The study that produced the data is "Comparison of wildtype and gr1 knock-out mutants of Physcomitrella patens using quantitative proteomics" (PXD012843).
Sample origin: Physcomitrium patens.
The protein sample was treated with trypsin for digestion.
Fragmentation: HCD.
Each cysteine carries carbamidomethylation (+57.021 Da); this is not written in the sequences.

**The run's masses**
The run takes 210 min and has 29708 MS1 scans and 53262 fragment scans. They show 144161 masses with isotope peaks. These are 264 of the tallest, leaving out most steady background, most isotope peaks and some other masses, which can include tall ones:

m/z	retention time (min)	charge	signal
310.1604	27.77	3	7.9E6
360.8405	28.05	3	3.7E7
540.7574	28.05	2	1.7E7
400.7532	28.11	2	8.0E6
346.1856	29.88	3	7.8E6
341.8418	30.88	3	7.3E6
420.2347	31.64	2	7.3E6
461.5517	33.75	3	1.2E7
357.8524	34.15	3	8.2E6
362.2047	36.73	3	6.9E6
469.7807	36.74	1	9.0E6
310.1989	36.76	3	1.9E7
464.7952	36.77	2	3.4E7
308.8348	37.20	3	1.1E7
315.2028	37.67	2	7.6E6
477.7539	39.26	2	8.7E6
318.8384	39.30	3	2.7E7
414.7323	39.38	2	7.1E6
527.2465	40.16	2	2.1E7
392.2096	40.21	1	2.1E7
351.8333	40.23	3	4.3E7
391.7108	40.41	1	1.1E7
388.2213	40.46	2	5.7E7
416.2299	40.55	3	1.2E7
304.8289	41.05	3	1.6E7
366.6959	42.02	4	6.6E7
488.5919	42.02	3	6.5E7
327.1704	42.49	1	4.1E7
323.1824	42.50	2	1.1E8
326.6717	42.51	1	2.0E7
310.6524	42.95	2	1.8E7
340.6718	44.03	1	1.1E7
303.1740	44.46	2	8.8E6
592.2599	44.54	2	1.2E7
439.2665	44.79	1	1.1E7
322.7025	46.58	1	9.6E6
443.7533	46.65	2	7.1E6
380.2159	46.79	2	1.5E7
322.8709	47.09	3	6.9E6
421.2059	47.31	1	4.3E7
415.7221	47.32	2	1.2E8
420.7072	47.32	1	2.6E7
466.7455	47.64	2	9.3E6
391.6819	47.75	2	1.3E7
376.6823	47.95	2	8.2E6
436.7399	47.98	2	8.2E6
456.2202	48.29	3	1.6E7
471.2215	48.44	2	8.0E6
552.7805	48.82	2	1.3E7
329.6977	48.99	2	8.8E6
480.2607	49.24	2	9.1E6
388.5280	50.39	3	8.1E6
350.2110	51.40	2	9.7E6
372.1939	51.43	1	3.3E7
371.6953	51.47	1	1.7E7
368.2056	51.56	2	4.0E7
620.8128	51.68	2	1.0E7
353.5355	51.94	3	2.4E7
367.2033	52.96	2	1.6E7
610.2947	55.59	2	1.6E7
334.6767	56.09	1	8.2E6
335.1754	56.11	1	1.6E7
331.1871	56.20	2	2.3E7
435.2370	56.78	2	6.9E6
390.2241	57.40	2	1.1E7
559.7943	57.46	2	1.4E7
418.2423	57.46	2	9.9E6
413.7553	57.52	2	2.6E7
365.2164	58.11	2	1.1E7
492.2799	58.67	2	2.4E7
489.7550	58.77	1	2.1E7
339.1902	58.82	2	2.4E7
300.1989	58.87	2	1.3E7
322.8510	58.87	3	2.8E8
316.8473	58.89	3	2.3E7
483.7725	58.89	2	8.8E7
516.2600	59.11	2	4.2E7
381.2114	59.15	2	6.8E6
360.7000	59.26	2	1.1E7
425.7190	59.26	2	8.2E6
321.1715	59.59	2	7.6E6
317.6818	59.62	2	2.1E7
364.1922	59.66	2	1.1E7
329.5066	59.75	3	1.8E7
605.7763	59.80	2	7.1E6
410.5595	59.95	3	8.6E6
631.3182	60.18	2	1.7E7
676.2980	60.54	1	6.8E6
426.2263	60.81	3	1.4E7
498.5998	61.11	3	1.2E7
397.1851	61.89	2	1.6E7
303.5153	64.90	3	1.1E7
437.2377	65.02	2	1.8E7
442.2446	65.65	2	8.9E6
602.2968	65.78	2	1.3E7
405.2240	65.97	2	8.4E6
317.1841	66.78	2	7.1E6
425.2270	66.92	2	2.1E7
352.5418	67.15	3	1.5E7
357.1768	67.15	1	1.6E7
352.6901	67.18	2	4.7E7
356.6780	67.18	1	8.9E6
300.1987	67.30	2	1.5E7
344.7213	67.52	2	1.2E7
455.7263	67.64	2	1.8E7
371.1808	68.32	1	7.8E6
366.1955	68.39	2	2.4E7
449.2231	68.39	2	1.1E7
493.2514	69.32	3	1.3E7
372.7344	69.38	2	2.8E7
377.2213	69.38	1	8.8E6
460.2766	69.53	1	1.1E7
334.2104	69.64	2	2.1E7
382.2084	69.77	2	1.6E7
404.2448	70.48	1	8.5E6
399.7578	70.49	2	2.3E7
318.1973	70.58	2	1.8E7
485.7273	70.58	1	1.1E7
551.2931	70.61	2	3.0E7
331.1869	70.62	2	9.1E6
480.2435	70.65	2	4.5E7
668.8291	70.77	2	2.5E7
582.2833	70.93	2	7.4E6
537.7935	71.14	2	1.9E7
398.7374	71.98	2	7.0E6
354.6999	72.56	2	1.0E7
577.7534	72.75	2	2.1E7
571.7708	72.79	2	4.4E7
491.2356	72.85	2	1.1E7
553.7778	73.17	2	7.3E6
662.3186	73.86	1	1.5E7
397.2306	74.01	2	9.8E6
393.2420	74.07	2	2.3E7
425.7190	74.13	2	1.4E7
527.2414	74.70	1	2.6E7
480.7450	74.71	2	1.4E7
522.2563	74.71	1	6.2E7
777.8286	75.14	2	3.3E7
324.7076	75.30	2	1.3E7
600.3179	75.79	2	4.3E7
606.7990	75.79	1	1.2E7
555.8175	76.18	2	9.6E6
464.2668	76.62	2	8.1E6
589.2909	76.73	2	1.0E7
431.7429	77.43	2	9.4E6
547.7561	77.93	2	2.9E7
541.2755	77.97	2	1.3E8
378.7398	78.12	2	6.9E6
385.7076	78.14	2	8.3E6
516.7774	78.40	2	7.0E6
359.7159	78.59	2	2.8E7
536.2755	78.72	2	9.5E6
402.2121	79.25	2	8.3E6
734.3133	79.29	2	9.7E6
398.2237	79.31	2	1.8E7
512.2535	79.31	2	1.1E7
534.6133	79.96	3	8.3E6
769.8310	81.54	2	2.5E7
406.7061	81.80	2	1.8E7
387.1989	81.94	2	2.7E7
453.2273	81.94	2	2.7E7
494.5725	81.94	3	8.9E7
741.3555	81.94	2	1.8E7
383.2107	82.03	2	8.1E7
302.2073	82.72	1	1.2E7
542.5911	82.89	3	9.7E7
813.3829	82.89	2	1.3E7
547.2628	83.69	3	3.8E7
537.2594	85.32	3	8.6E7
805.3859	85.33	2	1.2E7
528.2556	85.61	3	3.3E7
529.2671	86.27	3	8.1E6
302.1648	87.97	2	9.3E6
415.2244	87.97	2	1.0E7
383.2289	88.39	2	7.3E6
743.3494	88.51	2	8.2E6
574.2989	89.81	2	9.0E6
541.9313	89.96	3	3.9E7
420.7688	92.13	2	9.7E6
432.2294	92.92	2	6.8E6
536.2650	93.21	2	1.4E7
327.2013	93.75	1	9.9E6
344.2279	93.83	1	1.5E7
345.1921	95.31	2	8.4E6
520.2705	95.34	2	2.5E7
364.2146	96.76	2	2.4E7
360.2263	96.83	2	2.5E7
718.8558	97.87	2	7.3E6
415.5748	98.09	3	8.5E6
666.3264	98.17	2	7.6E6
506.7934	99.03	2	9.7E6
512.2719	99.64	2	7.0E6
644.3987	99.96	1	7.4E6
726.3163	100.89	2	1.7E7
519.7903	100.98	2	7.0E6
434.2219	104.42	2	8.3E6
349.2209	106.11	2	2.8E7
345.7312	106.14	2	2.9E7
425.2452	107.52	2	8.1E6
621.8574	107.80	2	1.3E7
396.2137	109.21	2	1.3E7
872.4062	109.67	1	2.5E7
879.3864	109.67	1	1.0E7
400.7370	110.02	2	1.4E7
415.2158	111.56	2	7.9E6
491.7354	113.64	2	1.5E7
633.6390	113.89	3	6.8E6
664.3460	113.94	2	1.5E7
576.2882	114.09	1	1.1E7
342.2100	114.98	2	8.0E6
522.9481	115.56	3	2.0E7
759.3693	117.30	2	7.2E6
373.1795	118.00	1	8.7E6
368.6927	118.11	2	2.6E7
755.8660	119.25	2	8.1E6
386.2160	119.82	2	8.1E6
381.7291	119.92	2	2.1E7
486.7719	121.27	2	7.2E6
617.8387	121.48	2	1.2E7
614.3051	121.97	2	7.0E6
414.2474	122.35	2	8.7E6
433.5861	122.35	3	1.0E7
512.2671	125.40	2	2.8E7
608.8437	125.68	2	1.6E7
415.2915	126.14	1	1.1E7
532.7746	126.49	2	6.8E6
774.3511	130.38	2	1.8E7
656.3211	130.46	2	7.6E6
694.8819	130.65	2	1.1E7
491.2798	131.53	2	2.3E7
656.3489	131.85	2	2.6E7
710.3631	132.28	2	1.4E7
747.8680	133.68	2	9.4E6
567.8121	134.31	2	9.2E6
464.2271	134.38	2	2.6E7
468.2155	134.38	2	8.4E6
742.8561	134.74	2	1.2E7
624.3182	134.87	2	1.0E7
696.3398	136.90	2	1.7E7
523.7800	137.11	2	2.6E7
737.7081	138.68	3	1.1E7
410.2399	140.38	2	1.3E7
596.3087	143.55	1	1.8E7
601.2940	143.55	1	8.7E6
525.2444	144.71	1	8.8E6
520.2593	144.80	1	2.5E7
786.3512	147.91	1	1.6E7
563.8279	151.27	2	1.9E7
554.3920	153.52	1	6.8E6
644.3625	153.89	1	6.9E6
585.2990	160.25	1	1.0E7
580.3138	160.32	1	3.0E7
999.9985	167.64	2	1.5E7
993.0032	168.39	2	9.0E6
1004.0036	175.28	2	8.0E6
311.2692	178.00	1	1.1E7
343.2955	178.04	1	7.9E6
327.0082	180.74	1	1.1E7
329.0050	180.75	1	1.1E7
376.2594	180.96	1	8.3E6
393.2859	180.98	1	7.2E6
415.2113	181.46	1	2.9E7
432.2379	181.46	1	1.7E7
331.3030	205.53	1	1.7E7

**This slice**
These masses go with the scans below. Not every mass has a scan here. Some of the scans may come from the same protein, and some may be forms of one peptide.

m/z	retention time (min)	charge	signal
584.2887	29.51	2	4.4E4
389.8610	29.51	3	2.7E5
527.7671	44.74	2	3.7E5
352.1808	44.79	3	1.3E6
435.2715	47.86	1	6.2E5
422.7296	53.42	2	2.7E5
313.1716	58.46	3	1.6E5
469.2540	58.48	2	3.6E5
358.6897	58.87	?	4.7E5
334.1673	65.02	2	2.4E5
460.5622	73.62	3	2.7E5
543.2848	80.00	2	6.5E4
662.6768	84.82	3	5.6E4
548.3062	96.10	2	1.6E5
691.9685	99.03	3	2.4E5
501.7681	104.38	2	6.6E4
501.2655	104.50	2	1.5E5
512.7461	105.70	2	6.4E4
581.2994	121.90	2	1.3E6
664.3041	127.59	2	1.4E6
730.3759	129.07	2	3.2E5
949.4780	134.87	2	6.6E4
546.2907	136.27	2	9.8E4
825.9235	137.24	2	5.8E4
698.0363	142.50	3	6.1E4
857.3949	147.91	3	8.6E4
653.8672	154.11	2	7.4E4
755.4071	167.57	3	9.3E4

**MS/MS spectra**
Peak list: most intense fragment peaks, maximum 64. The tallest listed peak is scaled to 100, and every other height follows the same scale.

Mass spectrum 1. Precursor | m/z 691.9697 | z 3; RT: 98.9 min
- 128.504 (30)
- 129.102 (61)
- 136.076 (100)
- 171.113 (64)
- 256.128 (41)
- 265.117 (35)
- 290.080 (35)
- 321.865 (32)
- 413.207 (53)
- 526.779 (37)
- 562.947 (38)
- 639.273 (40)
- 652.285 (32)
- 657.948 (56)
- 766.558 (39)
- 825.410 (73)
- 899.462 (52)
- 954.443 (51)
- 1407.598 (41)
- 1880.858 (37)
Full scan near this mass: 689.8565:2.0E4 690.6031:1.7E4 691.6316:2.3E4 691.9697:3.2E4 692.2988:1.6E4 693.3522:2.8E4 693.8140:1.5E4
Peak identities: 136.076 Y immonium | 825.410 y8+ | 171.113 a2+ | 129.102 y1-H2O+ | 657.948 y17+++ | 413.207 y8++ | 954.443 y9+ | 256.128 b3+ | 1407.598 y12-NH3+ | 639.273 y11++ | 265.117 internal TY | 290.080 internal CE
Putative peptide: TPGTYEFYCEPHQGAGMK isolated at M+1 [0.60]

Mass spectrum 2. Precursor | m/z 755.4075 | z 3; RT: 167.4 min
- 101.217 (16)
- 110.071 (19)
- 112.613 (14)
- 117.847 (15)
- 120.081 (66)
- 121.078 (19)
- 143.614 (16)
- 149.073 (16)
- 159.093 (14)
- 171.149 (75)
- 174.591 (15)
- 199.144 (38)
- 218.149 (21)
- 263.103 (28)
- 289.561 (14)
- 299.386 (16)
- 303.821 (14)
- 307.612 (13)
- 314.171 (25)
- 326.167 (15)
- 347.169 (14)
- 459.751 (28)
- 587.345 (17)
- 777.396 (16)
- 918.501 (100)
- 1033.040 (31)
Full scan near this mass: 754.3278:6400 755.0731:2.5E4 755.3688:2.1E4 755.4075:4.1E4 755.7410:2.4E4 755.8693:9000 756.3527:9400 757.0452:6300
Peak identities: 918.501 y8+ | 171.149 a2+ | 120.081 F immonium | 199.144 b2+ | 1033.040 y20++ | 459.751 y8++ | 263.103 internal DF | 314.171 b3+ | 218.149 y2+ | 110.071 H immonium
Putative peptide: VVDLGGAHPSVAELPLDDFLAK isolated at M+1 [0.60]

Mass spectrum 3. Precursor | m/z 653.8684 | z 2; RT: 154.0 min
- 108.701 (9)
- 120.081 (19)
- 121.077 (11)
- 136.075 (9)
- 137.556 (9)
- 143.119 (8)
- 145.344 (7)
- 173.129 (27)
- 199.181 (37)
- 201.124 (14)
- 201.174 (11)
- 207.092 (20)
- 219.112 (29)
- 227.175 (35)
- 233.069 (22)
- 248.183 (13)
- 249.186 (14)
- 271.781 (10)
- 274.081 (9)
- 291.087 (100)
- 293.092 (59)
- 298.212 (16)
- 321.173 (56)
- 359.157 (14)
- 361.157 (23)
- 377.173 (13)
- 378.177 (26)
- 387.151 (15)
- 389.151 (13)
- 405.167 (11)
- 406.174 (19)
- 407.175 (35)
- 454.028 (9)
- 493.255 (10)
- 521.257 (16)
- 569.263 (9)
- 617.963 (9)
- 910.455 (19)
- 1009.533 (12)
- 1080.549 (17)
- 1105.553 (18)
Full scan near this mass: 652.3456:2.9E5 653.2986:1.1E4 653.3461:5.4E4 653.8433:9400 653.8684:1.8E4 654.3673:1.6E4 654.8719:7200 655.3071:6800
Peak identities: 199.181 a2+ | 227.175 b2+ | 910.455 y8+ | 1080.549 y10+ | 298.212 b3+ | 1009.533 y9+ | 569.263 y5+ | 136.075 Y immonium
Putative peptide: ILAVDLIYDSGK [0.90]

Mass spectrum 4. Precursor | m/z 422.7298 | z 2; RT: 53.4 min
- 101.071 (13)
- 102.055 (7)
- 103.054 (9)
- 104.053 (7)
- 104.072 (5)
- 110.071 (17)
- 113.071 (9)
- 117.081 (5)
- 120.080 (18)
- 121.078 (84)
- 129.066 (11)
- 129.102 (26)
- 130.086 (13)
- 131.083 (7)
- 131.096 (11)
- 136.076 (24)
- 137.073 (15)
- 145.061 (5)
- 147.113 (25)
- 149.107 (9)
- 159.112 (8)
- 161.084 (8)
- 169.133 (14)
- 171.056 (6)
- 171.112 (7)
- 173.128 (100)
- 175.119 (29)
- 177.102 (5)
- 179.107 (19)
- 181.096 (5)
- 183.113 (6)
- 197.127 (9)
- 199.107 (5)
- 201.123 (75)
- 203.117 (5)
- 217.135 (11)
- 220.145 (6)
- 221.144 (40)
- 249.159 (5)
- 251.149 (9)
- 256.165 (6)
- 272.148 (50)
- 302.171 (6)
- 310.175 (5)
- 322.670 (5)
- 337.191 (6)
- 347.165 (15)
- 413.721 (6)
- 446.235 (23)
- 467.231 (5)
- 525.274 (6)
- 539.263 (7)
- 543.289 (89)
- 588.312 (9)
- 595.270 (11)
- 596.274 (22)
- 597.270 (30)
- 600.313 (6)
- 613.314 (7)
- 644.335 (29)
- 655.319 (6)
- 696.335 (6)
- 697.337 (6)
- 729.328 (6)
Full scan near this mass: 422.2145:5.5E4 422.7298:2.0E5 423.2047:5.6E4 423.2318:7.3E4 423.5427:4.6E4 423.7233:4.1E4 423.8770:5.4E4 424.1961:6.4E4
Peak identities: 173.128 a2+ | 543.289 y5+ | 201.123 b2+ | 272.148 y5++ | 644.335 y6+ | 175.119 y1+ | 446.235 y4+ | 347.165 y3+ | 169.133 internal PV-CO | 197.127 internal PV | 171.112 internal TP-CO | 183.113 b2-H2O+ | 525.274 y5-H2O+ | 302.171 b3+ | 413.721 p-H2O++ | 181.096 internal TP-H2O | 199.107 internal TP | 322.670 y6++
Putative peptide: SLTPVGDR [0.98]

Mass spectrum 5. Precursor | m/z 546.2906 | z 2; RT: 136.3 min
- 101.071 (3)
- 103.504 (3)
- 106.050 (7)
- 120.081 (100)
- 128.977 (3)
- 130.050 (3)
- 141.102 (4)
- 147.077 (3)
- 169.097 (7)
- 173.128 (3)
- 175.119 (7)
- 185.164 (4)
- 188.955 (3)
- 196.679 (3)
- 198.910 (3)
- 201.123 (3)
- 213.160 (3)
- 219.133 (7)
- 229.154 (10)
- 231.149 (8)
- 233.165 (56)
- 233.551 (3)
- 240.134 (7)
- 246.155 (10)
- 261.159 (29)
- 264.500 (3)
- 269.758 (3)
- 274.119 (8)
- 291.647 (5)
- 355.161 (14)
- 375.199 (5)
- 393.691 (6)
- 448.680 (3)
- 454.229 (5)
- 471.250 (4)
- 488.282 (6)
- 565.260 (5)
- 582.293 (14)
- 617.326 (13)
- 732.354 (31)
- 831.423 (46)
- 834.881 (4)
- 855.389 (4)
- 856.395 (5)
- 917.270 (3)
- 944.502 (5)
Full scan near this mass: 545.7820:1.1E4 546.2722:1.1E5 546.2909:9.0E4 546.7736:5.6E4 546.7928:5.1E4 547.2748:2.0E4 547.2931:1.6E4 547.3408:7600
Peak identities: 120.081 F immonium | 233.165 a2+ | 831.423 y7+ | 732.354 y6+ | 261.159 b2+ | 617.326 y5+ | 246.155 y2+ | 175.119 y1+ | 488.282 y4+ | 944.502 y8+ | 375.199 y3+ | 471.250 y4-NH3+ | 185.164 internal LV-CO | 213.160 internal LV
Putative peptide: FLVDELEAR [0.99]

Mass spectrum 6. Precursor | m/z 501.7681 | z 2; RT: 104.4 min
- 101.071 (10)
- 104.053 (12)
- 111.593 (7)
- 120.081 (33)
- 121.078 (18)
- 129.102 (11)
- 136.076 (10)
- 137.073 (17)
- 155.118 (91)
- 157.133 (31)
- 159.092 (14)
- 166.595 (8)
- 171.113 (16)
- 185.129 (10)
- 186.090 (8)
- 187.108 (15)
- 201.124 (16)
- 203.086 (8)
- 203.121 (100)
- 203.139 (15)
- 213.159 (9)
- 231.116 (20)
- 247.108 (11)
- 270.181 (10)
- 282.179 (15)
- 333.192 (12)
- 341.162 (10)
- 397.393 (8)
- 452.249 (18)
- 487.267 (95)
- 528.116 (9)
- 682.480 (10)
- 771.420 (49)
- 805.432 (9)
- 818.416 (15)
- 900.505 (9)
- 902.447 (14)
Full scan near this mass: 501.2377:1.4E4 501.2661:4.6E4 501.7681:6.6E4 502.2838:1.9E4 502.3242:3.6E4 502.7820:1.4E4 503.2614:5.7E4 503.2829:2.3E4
Peak identities: 203.121 a2+ | 487.267 y4+ | 771.420 y7+ | 231.116 b2+ | 159.092 W immonium | 902.447 y8+ | 104.053 M immonium | 333.192 y2+ | 129.102 y1-H2O+ | 341.162 internal PGW | 203.086 internal MA
Putative peptide: VMANVPGWK isolated at M+1 [0.98]

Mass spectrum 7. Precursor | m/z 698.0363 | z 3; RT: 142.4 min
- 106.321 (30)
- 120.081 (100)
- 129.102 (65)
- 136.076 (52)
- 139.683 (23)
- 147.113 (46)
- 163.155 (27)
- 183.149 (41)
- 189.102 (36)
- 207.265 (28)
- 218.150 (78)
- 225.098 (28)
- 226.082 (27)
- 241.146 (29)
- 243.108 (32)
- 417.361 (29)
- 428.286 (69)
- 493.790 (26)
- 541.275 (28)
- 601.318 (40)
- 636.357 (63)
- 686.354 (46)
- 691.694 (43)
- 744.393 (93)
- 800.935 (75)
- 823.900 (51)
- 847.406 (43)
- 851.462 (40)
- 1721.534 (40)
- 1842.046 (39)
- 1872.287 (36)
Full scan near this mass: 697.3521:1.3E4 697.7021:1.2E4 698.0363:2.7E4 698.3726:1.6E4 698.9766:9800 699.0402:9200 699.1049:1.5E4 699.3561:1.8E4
Peak identities: 120.081 F immonium | 744.393 y13++ | 218.150 y2+ | 800.935 y14++ | 428.286 y4+ | 129.102 y1-H2O+ | 636.357 y11++ | 823.900 b14-NH3++ | 147.113 y1+ | 691.694 p-H2O+++ | 851.462 y15++ | 243.108 b2+ | 225.098 b2-H2O+ | 226.082 b2-NH3+
Putative peptide: QNFTLTDDRFPLSQPIAK isolated at M+1 [0.90]

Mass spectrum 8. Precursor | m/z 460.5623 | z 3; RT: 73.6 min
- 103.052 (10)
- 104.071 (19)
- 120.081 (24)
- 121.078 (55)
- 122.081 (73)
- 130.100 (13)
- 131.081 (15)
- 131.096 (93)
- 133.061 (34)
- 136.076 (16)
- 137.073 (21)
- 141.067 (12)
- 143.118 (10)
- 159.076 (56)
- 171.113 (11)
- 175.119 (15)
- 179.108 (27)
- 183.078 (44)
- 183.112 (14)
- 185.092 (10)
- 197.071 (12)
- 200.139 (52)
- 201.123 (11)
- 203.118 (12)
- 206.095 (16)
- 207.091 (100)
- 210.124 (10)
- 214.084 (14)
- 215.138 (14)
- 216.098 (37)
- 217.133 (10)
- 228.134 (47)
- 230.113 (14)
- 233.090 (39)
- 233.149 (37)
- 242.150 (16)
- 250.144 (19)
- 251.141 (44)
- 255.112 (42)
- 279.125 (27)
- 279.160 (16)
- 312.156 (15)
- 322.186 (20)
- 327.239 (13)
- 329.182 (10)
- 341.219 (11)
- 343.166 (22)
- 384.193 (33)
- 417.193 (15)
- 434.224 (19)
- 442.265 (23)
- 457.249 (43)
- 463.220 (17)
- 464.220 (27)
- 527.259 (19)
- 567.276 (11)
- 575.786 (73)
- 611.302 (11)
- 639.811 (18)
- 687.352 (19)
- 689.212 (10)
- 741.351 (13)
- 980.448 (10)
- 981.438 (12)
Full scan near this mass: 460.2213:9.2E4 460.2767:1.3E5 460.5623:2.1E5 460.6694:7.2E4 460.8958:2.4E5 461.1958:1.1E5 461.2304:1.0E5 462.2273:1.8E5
Peak identities: 575.786 y9++ | 159.076 b2+ | 384.193 b5+ | 120.081 F immonium | 322.186 y2+ | 434.224 y6++ | 527.259 y8++ | 687.352 y5-NH3+ | 639.811 y11++ | 136.076 Y immonium | 175.119 y1+ | 131.081 a2+ | 230.113 b3+ | 141.067 b2-H2O+ | 567.276 y9-NH3++ | 611.302 y10++
Putative peptide: TGAPGEYRPEFR [0.99]

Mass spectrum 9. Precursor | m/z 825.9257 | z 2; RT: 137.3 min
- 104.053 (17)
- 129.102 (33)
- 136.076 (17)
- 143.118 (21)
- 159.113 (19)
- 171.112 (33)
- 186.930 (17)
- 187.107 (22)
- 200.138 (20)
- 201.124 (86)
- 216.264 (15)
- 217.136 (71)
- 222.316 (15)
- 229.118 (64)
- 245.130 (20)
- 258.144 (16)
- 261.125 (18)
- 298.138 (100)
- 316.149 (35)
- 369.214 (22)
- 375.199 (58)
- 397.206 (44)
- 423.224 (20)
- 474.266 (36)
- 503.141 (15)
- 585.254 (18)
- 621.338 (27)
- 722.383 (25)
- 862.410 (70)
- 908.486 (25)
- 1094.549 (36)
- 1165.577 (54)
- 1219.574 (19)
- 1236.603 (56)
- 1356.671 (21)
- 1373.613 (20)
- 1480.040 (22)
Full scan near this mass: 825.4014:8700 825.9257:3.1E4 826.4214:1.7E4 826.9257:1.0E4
Peak identities: 298.138 b3-H2O+ | 201.124 a2+ | 229.118 b2+ | 375.199 y3+ | 1236.603 y12+ | 1165.577 y11+ | 397.206 b4-H2O+ | 474.266 y4+ | 1094.549 y10+ | 316.149 b3+ | 171.112 internal VA | 129.102 y1-H2O+ | 621.338 y5+ | 722.383 y6+ | 908.486 y8+ | 187.107 internal SV | 143.118 internal VA-CO | 1219.574 y12-NH3+ | 159.113 internal SV-CO | 258.144 internal SVA
Putative peptide: DISVAAGESVTFVNNK [0.99]

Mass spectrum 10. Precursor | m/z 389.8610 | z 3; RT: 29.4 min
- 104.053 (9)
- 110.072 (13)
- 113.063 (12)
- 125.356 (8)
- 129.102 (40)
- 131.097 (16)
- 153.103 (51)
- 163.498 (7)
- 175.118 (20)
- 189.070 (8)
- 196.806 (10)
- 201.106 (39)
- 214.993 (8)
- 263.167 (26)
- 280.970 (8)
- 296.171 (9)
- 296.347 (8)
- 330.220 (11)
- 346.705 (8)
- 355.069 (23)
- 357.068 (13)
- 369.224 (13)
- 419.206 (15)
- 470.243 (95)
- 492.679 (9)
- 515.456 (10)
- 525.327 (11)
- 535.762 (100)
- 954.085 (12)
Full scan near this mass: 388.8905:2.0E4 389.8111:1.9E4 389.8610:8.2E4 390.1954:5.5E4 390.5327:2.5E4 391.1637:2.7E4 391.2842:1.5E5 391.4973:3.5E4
Peak identities: 535.762 y11++ | 470.243 y10++ | 201.106 a2+ | 263.167 y4++ | 175.118 y1+ | 369.224 y3+ | 525.327 y4+ | 104.053 M immonium | 189.070 internal MG
Putative peptide: PMGGAGGDRPPR [0.85]

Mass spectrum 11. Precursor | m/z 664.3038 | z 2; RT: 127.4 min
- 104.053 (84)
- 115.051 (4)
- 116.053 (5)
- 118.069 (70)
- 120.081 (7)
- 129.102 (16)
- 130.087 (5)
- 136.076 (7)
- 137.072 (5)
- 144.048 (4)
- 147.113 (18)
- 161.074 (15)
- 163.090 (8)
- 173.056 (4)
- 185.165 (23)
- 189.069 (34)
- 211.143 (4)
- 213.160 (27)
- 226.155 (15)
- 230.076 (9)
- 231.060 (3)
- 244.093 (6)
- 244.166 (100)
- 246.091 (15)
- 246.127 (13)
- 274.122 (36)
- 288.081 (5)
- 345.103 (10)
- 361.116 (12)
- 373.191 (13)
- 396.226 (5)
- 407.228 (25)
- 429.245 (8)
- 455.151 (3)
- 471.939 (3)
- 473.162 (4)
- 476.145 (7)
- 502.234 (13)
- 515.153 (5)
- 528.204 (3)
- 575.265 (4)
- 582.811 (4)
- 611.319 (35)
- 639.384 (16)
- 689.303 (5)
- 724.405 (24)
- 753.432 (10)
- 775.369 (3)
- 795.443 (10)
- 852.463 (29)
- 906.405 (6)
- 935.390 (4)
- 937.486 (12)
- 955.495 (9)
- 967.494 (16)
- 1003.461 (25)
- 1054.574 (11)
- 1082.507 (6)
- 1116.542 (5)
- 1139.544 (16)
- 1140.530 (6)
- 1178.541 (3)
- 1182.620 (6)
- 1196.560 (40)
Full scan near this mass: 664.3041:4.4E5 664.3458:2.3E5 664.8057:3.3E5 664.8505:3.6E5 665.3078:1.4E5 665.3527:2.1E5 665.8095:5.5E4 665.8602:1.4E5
Peak identities: 244.166 y2+ | 104.053 M immonium | 1196.560 y12+ | 611.319 y5+ | 189.069 b2+ | 852.463 y8+ | 407.228 y3+ | 724.405 y6+ | 147.113 y1+ | 967.494 y9+ | 1139.544 y11+ | 129.102 y1-H2O+ | 161.074 a2+ | 246.091 b3+ | 226.155 y2-H2O+ | 361.116 b4+ | 795.443 y7+ | 345.103 internal GGDD | 230.076 internal GGD | 476.145 b5+ | 136.076 Y immonium | 120.081 F immonium | 1082.507 y10+ | 244.093 internal DGA | 130.087 y1-NH3+ | 515.153 b6-H2O+ | 288.081 internal GDD | 173.056 internal GD | 115.051 internal GG | 1178.541 y12-H2O+ | 231.060 internal DD
Putative peptide: MGGDDGALGFYPK [0.99]

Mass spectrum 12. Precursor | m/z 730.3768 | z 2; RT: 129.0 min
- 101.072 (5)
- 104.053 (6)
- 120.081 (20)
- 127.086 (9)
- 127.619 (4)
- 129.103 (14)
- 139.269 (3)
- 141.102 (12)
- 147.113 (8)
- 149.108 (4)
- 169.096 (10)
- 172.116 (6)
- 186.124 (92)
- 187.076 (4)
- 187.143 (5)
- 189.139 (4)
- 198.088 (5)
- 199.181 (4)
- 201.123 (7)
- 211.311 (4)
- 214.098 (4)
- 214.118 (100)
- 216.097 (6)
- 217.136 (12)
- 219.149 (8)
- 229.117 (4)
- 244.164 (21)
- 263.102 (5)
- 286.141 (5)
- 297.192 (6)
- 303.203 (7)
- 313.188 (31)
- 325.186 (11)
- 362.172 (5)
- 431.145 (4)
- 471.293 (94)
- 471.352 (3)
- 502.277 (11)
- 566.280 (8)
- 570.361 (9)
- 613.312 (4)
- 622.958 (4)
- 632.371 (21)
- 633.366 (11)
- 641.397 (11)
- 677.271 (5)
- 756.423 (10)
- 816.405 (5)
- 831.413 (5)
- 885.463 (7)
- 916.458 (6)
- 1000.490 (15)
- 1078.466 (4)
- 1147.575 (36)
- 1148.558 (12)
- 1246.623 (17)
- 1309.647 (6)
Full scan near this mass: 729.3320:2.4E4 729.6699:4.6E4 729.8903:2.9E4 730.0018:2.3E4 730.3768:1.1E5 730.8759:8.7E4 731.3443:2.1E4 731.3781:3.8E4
Peak identities: 214.118 b2+ | 471.293 y5+ | 186.124 a2+ | 1147.575 y11+ | 313.188 b3+ | 120.081 F immonium | 1246.623 y12+ | 1000.490 y10+ | 129.103 y1-H2O+ | 141.102 internal PA-CO | 325.186 internal VPAG | 641.397 y7+ | 756.423 y8+ | 169.096 internal PA | 570.361 y6+ | 147.113 y1+ | 885.463 y9+ | 303.203 y3+ | 263.102 internal FD | 362.172 internal VFD | 286.141 internal DAV
Putative peptide: NVVFDEDAVPAGVK [0.99]

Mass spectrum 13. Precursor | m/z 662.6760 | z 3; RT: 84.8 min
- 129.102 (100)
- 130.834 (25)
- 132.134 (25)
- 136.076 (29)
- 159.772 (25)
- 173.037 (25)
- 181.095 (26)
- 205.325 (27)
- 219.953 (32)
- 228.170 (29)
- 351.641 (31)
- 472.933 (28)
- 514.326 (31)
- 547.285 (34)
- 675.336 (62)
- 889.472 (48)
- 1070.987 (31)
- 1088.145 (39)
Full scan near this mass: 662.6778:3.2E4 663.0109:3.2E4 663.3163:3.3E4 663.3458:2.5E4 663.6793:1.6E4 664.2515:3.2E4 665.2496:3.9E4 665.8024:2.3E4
Peak identities: 675.336 y6+ | 889.472 y8+ | 547.285 y5+ | 228.170 b2+ | 181.095 y3++
Putative peptide: KVPSEPTQTETLQSVGER [0.90]

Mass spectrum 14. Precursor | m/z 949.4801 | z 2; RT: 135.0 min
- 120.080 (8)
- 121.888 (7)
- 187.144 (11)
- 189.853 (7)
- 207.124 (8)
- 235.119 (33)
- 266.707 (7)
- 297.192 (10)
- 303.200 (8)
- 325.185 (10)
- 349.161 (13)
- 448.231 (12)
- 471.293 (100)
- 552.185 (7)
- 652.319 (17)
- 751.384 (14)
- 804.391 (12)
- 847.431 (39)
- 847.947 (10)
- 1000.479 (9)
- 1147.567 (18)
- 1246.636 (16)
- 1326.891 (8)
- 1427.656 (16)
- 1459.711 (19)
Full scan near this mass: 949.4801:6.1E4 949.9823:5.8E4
Relative to scan 12, the neutral mass is about 438.21 Da heavier. The peaks in common include that scan's y3+, y5+, y10+, y11+ and y12+. Shifted by that mass: scan 12's b2+ to 652.319 (b6+ here), b3+ to 751.384 (b7+ here).
Peak identities: 471.293 y5+ | 847.431 y16++ | 235.119 internal PH | 1147.567 y11+ | 652.319 b6+ | 1427.656 b13+ | 1246.636 y12+ | 751.384 b7+ | 349.161 internal PHN | 448.231 internal PHNV | 325.185 internal VPAG | 1000.479 y10+ | 303.200 y3+ | 207.124 internal PH-CO | 120.080 F immonium
Putative peptide: GFPHNVVFDEDAVPAGVK [0.90]

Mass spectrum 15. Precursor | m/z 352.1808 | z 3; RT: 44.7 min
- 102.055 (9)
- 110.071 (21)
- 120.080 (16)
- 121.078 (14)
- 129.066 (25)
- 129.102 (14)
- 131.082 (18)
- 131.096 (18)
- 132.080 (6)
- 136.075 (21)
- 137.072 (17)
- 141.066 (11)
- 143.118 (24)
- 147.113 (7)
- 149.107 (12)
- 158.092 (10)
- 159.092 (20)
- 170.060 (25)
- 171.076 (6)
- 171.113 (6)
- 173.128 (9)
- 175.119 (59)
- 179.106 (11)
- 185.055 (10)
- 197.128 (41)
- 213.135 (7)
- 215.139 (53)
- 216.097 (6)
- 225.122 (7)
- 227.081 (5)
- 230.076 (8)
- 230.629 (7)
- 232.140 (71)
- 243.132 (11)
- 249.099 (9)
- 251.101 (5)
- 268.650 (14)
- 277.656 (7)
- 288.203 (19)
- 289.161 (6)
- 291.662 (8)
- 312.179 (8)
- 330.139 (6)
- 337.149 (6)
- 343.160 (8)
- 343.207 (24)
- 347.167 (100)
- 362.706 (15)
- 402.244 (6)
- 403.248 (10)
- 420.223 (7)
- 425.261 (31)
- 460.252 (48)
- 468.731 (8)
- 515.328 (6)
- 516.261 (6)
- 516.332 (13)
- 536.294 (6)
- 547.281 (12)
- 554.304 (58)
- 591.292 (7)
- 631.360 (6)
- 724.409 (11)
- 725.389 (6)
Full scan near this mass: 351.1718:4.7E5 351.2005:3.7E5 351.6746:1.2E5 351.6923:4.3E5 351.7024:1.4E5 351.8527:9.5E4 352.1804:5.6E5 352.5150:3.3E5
Peak identities: 175.119 y1+ | 554.304 y4+ | 425.261 y3+ | 110.071 H immonium | 288.203 y2+ | 362.706 y6++ | 268.650 y4-H2O++ | 724.409 y6+ | 158.092 y1-NH3+ | 102.055 E immonium | 468.731 y8-NH3++ | 420.223 y7++ | 213.135 y3++ | 277.656 y4++ | 536.294 y4-H2O+ | 216.097 b2+
Putative peptide: TNDGIEHLR [0.99]

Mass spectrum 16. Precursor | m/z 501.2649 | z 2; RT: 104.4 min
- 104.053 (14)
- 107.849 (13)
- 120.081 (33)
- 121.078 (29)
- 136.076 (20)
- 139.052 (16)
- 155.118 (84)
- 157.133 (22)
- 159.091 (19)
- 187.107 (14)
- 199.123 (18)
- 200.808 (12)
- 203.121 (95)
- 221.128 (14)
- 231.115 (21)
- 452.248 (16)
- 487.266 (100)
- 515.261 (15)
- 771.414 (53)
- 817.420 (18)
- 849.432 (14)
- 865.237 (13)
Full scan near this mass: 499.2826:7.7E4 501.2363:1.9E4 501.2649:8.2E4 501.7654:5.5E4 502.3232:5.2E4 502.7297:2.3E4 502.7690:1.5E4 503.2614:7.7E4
Peak identities: 487.266 y4+ | 203.121 a2+ | 771.414 y7+ | 231.115 b2+ | 159.091 W immonium | 515.261 b5+ | 104.053 M immonium
Putative peptide: VMANVPGWK [0.35]

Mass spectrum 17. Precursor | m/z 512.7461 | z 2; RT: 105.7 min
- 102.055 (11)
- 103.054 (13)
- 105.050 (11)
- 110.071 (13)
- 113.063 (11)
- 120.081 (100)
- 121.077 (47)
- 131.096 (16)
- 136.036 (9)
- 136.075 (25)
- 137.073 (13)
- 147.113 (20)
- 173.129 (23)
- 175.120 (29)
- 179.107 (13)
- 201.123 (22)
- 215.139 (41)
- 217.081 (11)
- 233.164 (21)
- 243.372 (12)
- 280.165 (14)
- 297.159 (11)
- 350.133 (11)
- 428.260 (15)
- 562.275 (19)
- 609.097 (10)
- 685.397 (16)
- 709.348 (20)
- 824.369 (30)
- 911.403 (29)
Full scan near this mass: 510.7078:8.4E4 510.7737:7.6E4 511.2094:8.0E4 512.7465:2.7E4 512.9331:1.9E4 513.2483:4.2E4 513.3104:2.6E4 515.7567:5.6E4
Peak identities: 120.081 F immonium | 824.369 y6+ | 175.120 y1+ | 911.403 y7+ | 173.129 a2+ | 201.123 b2+ | 709.348 y5+ | 562.275 y4+ | 350.133 internal SDF
Putative peptide: ISDFSWNR [0.99]

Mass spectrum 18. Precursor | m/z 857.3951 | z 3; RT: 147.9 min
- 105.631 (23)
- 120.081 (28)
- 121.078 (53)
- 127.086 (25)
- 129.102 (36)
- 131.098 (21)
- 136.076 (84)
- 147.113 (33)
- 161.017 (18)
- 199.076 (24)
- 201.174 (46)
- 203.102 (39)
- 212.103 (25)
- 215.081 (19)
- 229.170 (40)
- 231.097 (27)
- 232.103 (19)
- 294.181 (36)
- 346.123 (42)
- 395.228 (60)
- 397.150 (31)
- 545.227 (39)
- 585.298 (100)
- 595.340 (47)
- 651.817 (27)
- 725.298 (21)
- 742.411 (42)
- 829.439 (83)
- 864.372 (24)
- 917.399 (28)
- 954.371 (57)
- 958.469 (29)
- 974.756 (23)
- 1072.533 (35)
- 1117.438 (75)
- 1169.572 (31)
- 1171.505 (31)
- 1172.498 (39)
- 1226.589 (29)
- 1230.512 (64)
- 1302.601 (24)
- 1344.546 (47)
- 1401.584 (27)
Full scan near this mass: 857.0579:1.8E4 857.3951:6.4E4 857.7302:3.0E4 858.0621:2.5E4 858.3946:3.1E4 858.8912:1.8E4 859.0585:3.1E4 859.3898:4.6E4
Peak identities: 585.298 y10++ | 136.076 Y immonium | 829.439 y7+ | 1117.438 b9+ | 1230.512 b10+ | 395.228 y3+ | 954.371 b8+ | 595.340 y5+ | 1344.546 b11+ | 742.411 y6+ | 346.123 b3+ | 203.102 a2+ | 294.181 y2+ | 129.102 y1-H2O+ | 1072.533 y9+ | 147.113 y1+ | 1169.572 y10+ | 958.469 y8+ | 1226.589 y11+ | 120.081 F immonium | 231.097 b2+ | 1401.584 b12+ | 212.103 internal PN
Putative peptide: TEDINHEDYLNGPNESFSITFK [0.99]

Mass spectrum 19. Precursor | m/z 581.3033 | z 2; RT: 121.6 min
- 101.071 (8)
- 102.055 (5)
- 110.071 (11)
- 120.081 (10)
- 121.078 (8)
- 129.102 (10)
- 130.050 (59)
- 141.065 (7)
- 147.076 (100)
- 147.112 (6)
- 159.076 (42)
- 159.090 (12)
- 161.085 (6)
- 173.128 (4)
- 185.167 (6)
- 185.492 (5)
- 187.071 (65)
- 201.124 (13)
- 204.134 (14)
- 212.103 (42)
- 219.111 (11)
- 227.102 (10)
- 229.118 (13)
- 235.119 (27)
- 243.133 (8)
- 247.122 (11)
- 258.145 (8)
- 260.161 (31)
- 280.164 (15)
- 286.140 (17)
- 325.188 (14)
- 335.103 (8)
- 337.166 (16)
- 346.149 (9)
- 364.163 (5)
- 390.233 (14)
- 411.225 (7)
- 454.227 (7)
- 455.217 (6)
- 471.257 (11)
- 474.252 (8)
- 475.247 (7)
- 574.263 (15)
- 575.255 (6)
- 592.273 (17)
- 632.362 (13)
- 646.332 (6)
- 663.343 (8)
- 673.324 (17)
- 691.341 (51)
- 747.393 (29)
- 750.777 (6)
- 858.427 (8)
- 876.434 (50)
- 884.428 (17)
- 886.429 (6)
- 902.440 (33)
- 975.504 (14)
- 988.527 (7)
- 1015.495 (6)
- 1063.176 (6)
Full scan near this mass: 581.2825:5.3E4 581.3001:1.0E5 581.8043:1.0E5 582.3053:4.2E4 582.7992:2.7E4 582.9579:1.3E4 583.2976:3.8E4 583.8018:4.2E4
Peak identities: 147.076 y1+ | 130.050 y1-NH3+ | 691.341 b6+ | 212.103 internal PN | 902.440 b8+ | 260.161 y2+ | 235.119 b2+ | 592.273 b5+ | 884.428 b8-H2O+ | 337.166 b6-H2O++ | 574.263 b5-H2O+ | 325.188 internal PNL | 229.118 internal ID | 201.124 internal ID-CO | 471.257 y4+ | 110.071 H immonium | 227.102 internal PE | 346.149 b3-H2O+ | 101.071 Q immonium | 243.133 y2-NH3+ | 663.343 a6+ | 454.227 y4-NH3+ | 455.217 internal PEID | 102.055 E immonium | 364.163 b3+
Putative peptide: HPEIDVPNLQ [0.99]

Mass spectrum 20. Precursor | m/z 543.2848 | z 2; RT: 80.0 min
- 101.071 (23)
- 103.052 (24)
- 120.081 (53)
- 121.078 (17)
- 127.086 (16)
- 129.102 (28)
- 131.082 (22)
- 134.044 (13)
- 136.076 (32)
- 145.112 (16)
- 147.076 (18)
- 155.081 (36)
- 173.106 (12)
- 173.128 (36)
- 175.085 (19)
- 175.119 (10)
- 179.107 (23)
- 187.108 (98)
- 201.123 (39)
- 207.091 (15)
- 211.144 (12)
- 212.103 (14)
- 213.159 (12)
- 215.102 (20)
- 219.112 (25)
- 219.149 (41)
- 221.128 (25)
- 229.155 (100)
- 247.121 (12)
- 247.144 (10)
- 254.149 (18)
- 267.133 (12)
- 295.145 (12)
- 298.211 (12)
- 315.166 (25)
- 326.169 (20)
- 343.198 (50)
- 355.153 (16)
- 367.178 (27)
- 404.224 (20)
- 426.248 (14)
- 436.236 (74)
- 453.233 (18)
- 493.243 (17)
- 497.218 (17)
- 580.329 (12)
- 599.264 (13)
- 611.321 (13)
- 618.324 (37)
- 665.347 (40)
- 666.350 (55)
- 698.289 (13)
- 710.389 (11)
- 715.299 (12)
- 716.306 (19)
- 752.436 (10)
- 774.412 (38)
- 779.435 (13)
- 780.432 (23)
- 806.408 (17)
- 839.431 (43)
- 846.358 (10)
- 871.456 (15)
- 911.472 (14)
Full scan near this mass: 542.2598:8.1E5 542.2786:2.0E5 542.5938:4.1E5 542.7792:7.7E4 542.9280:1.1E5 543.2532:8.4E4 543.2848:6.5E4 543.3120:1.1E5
Peak identities: 187.108 a2+ | 436.236 y8++ | 774.412 y7+ | 618.324 y5+ | 101.071 Q immonium | 404.224 y3+ | 215.102 b2+ | 871.456 y8+ | 175.119 y1+
Putative peptide: DVPGVVDQTR [0.99]

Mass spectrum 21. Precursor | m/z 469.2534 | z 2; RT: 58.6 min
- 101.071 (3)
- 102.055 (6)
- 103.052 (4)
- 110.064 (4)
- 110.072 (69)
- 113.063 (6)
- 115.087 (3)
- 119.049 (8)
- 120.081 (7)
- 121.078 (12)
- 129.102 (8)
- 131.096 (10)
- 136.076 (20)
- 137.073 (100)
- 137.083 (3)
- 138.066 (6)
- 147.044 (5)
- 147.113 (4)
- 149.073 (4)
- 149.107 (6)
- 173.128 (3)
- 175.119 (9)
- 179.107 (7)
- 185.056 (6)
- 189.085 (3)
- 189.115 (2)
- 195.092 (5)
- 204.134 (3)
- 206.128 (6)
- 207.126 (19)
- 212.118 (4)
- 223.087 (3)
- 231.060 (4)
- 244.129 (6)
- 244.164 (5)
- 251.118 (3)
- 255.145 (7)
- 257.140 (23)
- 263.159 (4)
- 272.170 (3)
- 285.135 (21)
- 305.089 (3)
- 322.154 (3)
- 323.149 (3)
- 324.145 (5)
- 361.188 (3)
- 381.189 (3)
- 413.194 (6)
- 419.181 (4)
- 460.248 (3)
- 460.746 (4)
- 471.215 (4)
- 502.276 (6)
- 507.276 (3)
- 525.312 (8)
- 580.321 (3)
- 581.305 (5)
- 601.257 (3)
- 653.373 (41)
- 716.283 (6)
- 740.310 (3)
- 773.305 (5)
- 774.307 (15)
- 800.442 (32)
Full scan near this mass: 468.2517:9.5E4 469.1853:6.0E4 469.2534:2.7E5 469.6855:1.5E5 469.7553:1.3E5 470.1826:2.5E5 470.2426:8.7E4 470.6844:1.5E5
Peak identities: 110.072 H immonium | 653.373 y7+ | 800.442 y8+ | 257.140 a2+ | 285.135 b2+ | 175.119 y1+ | 525.312 y5+ | 120.081 F immonium | 255.145 y2-NH3+ | 413.194 b4+ | 324.145 b3-H2O+ | 460.746 p-NH3++ | 263.159 y5++ | 460.248 p-H2O++ | 272.170 y2+
Putative peptide: HFGAPGVPR [0.99]

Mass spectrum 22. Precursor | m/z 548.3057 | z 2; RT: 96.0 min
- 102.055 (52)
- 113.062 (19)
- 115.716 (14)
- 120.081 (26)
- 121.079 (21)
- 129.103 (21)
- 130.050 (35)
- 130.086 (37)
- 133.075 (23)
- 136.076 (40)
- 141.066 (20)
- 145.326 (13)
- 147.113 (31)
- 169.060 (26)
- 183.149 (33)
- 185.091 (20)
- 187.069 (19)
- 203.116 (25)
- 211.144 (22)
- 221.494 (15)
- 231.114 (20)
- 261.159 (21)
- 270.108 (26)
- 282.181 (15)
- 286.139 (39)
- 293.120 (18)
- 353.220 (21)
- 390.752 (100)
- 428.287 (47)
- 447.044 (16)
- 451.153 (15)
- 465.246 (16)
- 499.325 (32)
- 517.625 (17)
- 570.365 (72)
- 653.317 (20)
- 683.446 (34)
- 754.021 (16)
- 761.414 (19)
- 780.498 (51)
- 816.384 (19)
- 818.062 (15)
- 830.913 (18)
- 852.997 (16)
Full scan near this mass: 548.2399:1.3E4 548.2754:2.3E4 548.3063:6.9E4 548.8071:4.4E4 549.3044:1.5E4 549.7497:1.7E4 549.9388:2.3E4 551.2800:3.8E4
Peak identities: 390.752 y8++ | 570.365 y6+ | 102.055 a1+ | 780.498 y8+ | 428.287 y4+ | 130.086 y1-NH3+ | 683.446 y7+ | 183.149 internal PL-CO | 499.325 y5+ | 147.113 y1+ | 169.060 b2-H2O+ | 211.144 internal PL | 353.220 internal PLAA | 129.103 y1-H2O+ | 187.069 b2+ | 282.181 internal PLA
Putative peptide: EGEPLAAPAIK [0.99]

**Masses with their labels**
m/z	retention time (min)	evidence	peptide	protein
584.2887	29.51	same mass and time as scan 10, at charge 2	PMGGAGGDRPPR	Plectin/eS10 N-terminal domain-containing protein (A9RNA9)
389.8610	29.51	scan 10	PMGGAGGDRPPR	Plectin/eS10 N-terminal domain-containing protein (A9RNA9)
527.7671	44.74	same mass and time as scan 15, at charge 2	TNDGIEHLR	Plectin/eS10 N-terminal domain-containing protein (A9RNA9)
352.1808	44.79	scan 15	TNDGIEHLR	Plectin/eS10 N-terminal domain-containing protein (A9RNA9)
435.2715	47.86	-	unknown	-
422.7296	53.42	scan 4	SLTPVGDR	Aldehyde oxidase (A0A2K1KK97)
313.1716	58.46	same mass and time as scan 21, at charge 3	HFGAPGVPR	Large ribosomal subunit protein uL15/eL18 domain-containing protein (A9S3J2)
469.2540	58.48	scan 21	HFGAPGVPR	Large ribosomal subunit protein uL15/eL18 domain-containing protein (A9S3J2)
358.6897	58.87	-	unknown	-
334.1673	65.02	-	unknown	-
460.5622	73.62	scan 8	TGAPGEYRPEFR	a variant or close relative of Plectin/eS10 N-terminal domain-containing protein (A9RNA9)
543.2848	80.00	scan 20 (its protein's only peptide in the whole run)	DVPGVVDQTR	AB hydrolase-1 domain-containing protein (A0A2K1IUV9) (rests on one peptide)
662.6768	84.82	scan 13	KVPSEPTQTETLQSVGER	Aldehyde oxidase (A0A2K1KK97)
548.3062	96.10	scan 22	EGEPLAAPAIK	signal peptidase I (A0A2K1IJE7)
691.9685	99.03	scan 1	TPGTYEFYCEPHQGAGMK isolated at M+1 (uncertain)	PETE, if the peptide is right
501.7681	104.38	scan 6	VMANVPGWK isolated at M+1	NADH dehydrogenase [ubiquinone] 1 alpha subcomplex subunit 13 (A9TJ51)
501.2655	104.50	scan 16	VMANVPGWK (only a guess)	NADH dehydrogenase [ubiquinone] 1 alpha subcomplex subunit 13 (A9TJ51), if the peptide is right
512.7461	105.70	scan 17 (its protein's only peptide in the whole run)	ISDFSWNR	Histone-binding protein RBBP4-like N-terminal domain-containing protein (A9RJC1) (rests on one peptide)
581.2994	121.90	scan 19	HPEIDVPNLQ	Plectin/eS10 N-terminal domain-containing protein (A9RNA9)
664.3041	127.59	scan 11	MGGDDGALGFYPK	PETE
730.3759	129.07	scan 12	NVVFDEDAVPAGVK	PETE
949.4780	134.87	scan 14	GFPHNVVFDEDAVPAGVK	PETE
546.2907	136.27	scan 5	FLVDELEAR	Aldehyde oxidase (A0A2K1KK97)
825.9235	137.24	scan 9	DISVAAGESVTFVNNK	PETE
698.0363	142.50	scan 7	QNFTLTDDRFPLSQPIAK isolated at M+1	Aldehyde oxidase (A0A2K1KK97)
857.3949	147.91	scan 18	TEDINHEDYLNGPNESFSITFK	PETE
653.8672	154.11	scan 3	ILAVDLIYDSGK	Aldehyde oxidase (A0A2K1KK97)
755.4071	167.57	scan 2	VVDLGGAHPSVAELPLDDFLAK isolated at M+1 (uncertain)	Aldehyde oxidase (A0A2K1KK97), if the peptide is right

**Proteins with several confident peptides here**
- Scans 3, 4, 5, 7 and 13: 5 peptides of Aldehyde oxidase (LOC112282929, A0A2K1KK97). These scans cover residues 145-152, 226-252, 578-595 and 1201-1212 of its 1363 residues. Scan 2 may belong here too.
- Scans 8, 10, 15 and 19: 4 peptides of Plectin/eS10 N-terminal domain-containing protein (LOC112276686, A9RNA9) or of its close relatives.
- Scans 9, 11, 12, 14 and 18: 5 peptides of Plastocyanin, chloroplastic (PETE, Q9SXW9). These scans cover residues 76-144 of its 168 residues. Scan 1 may belong here too.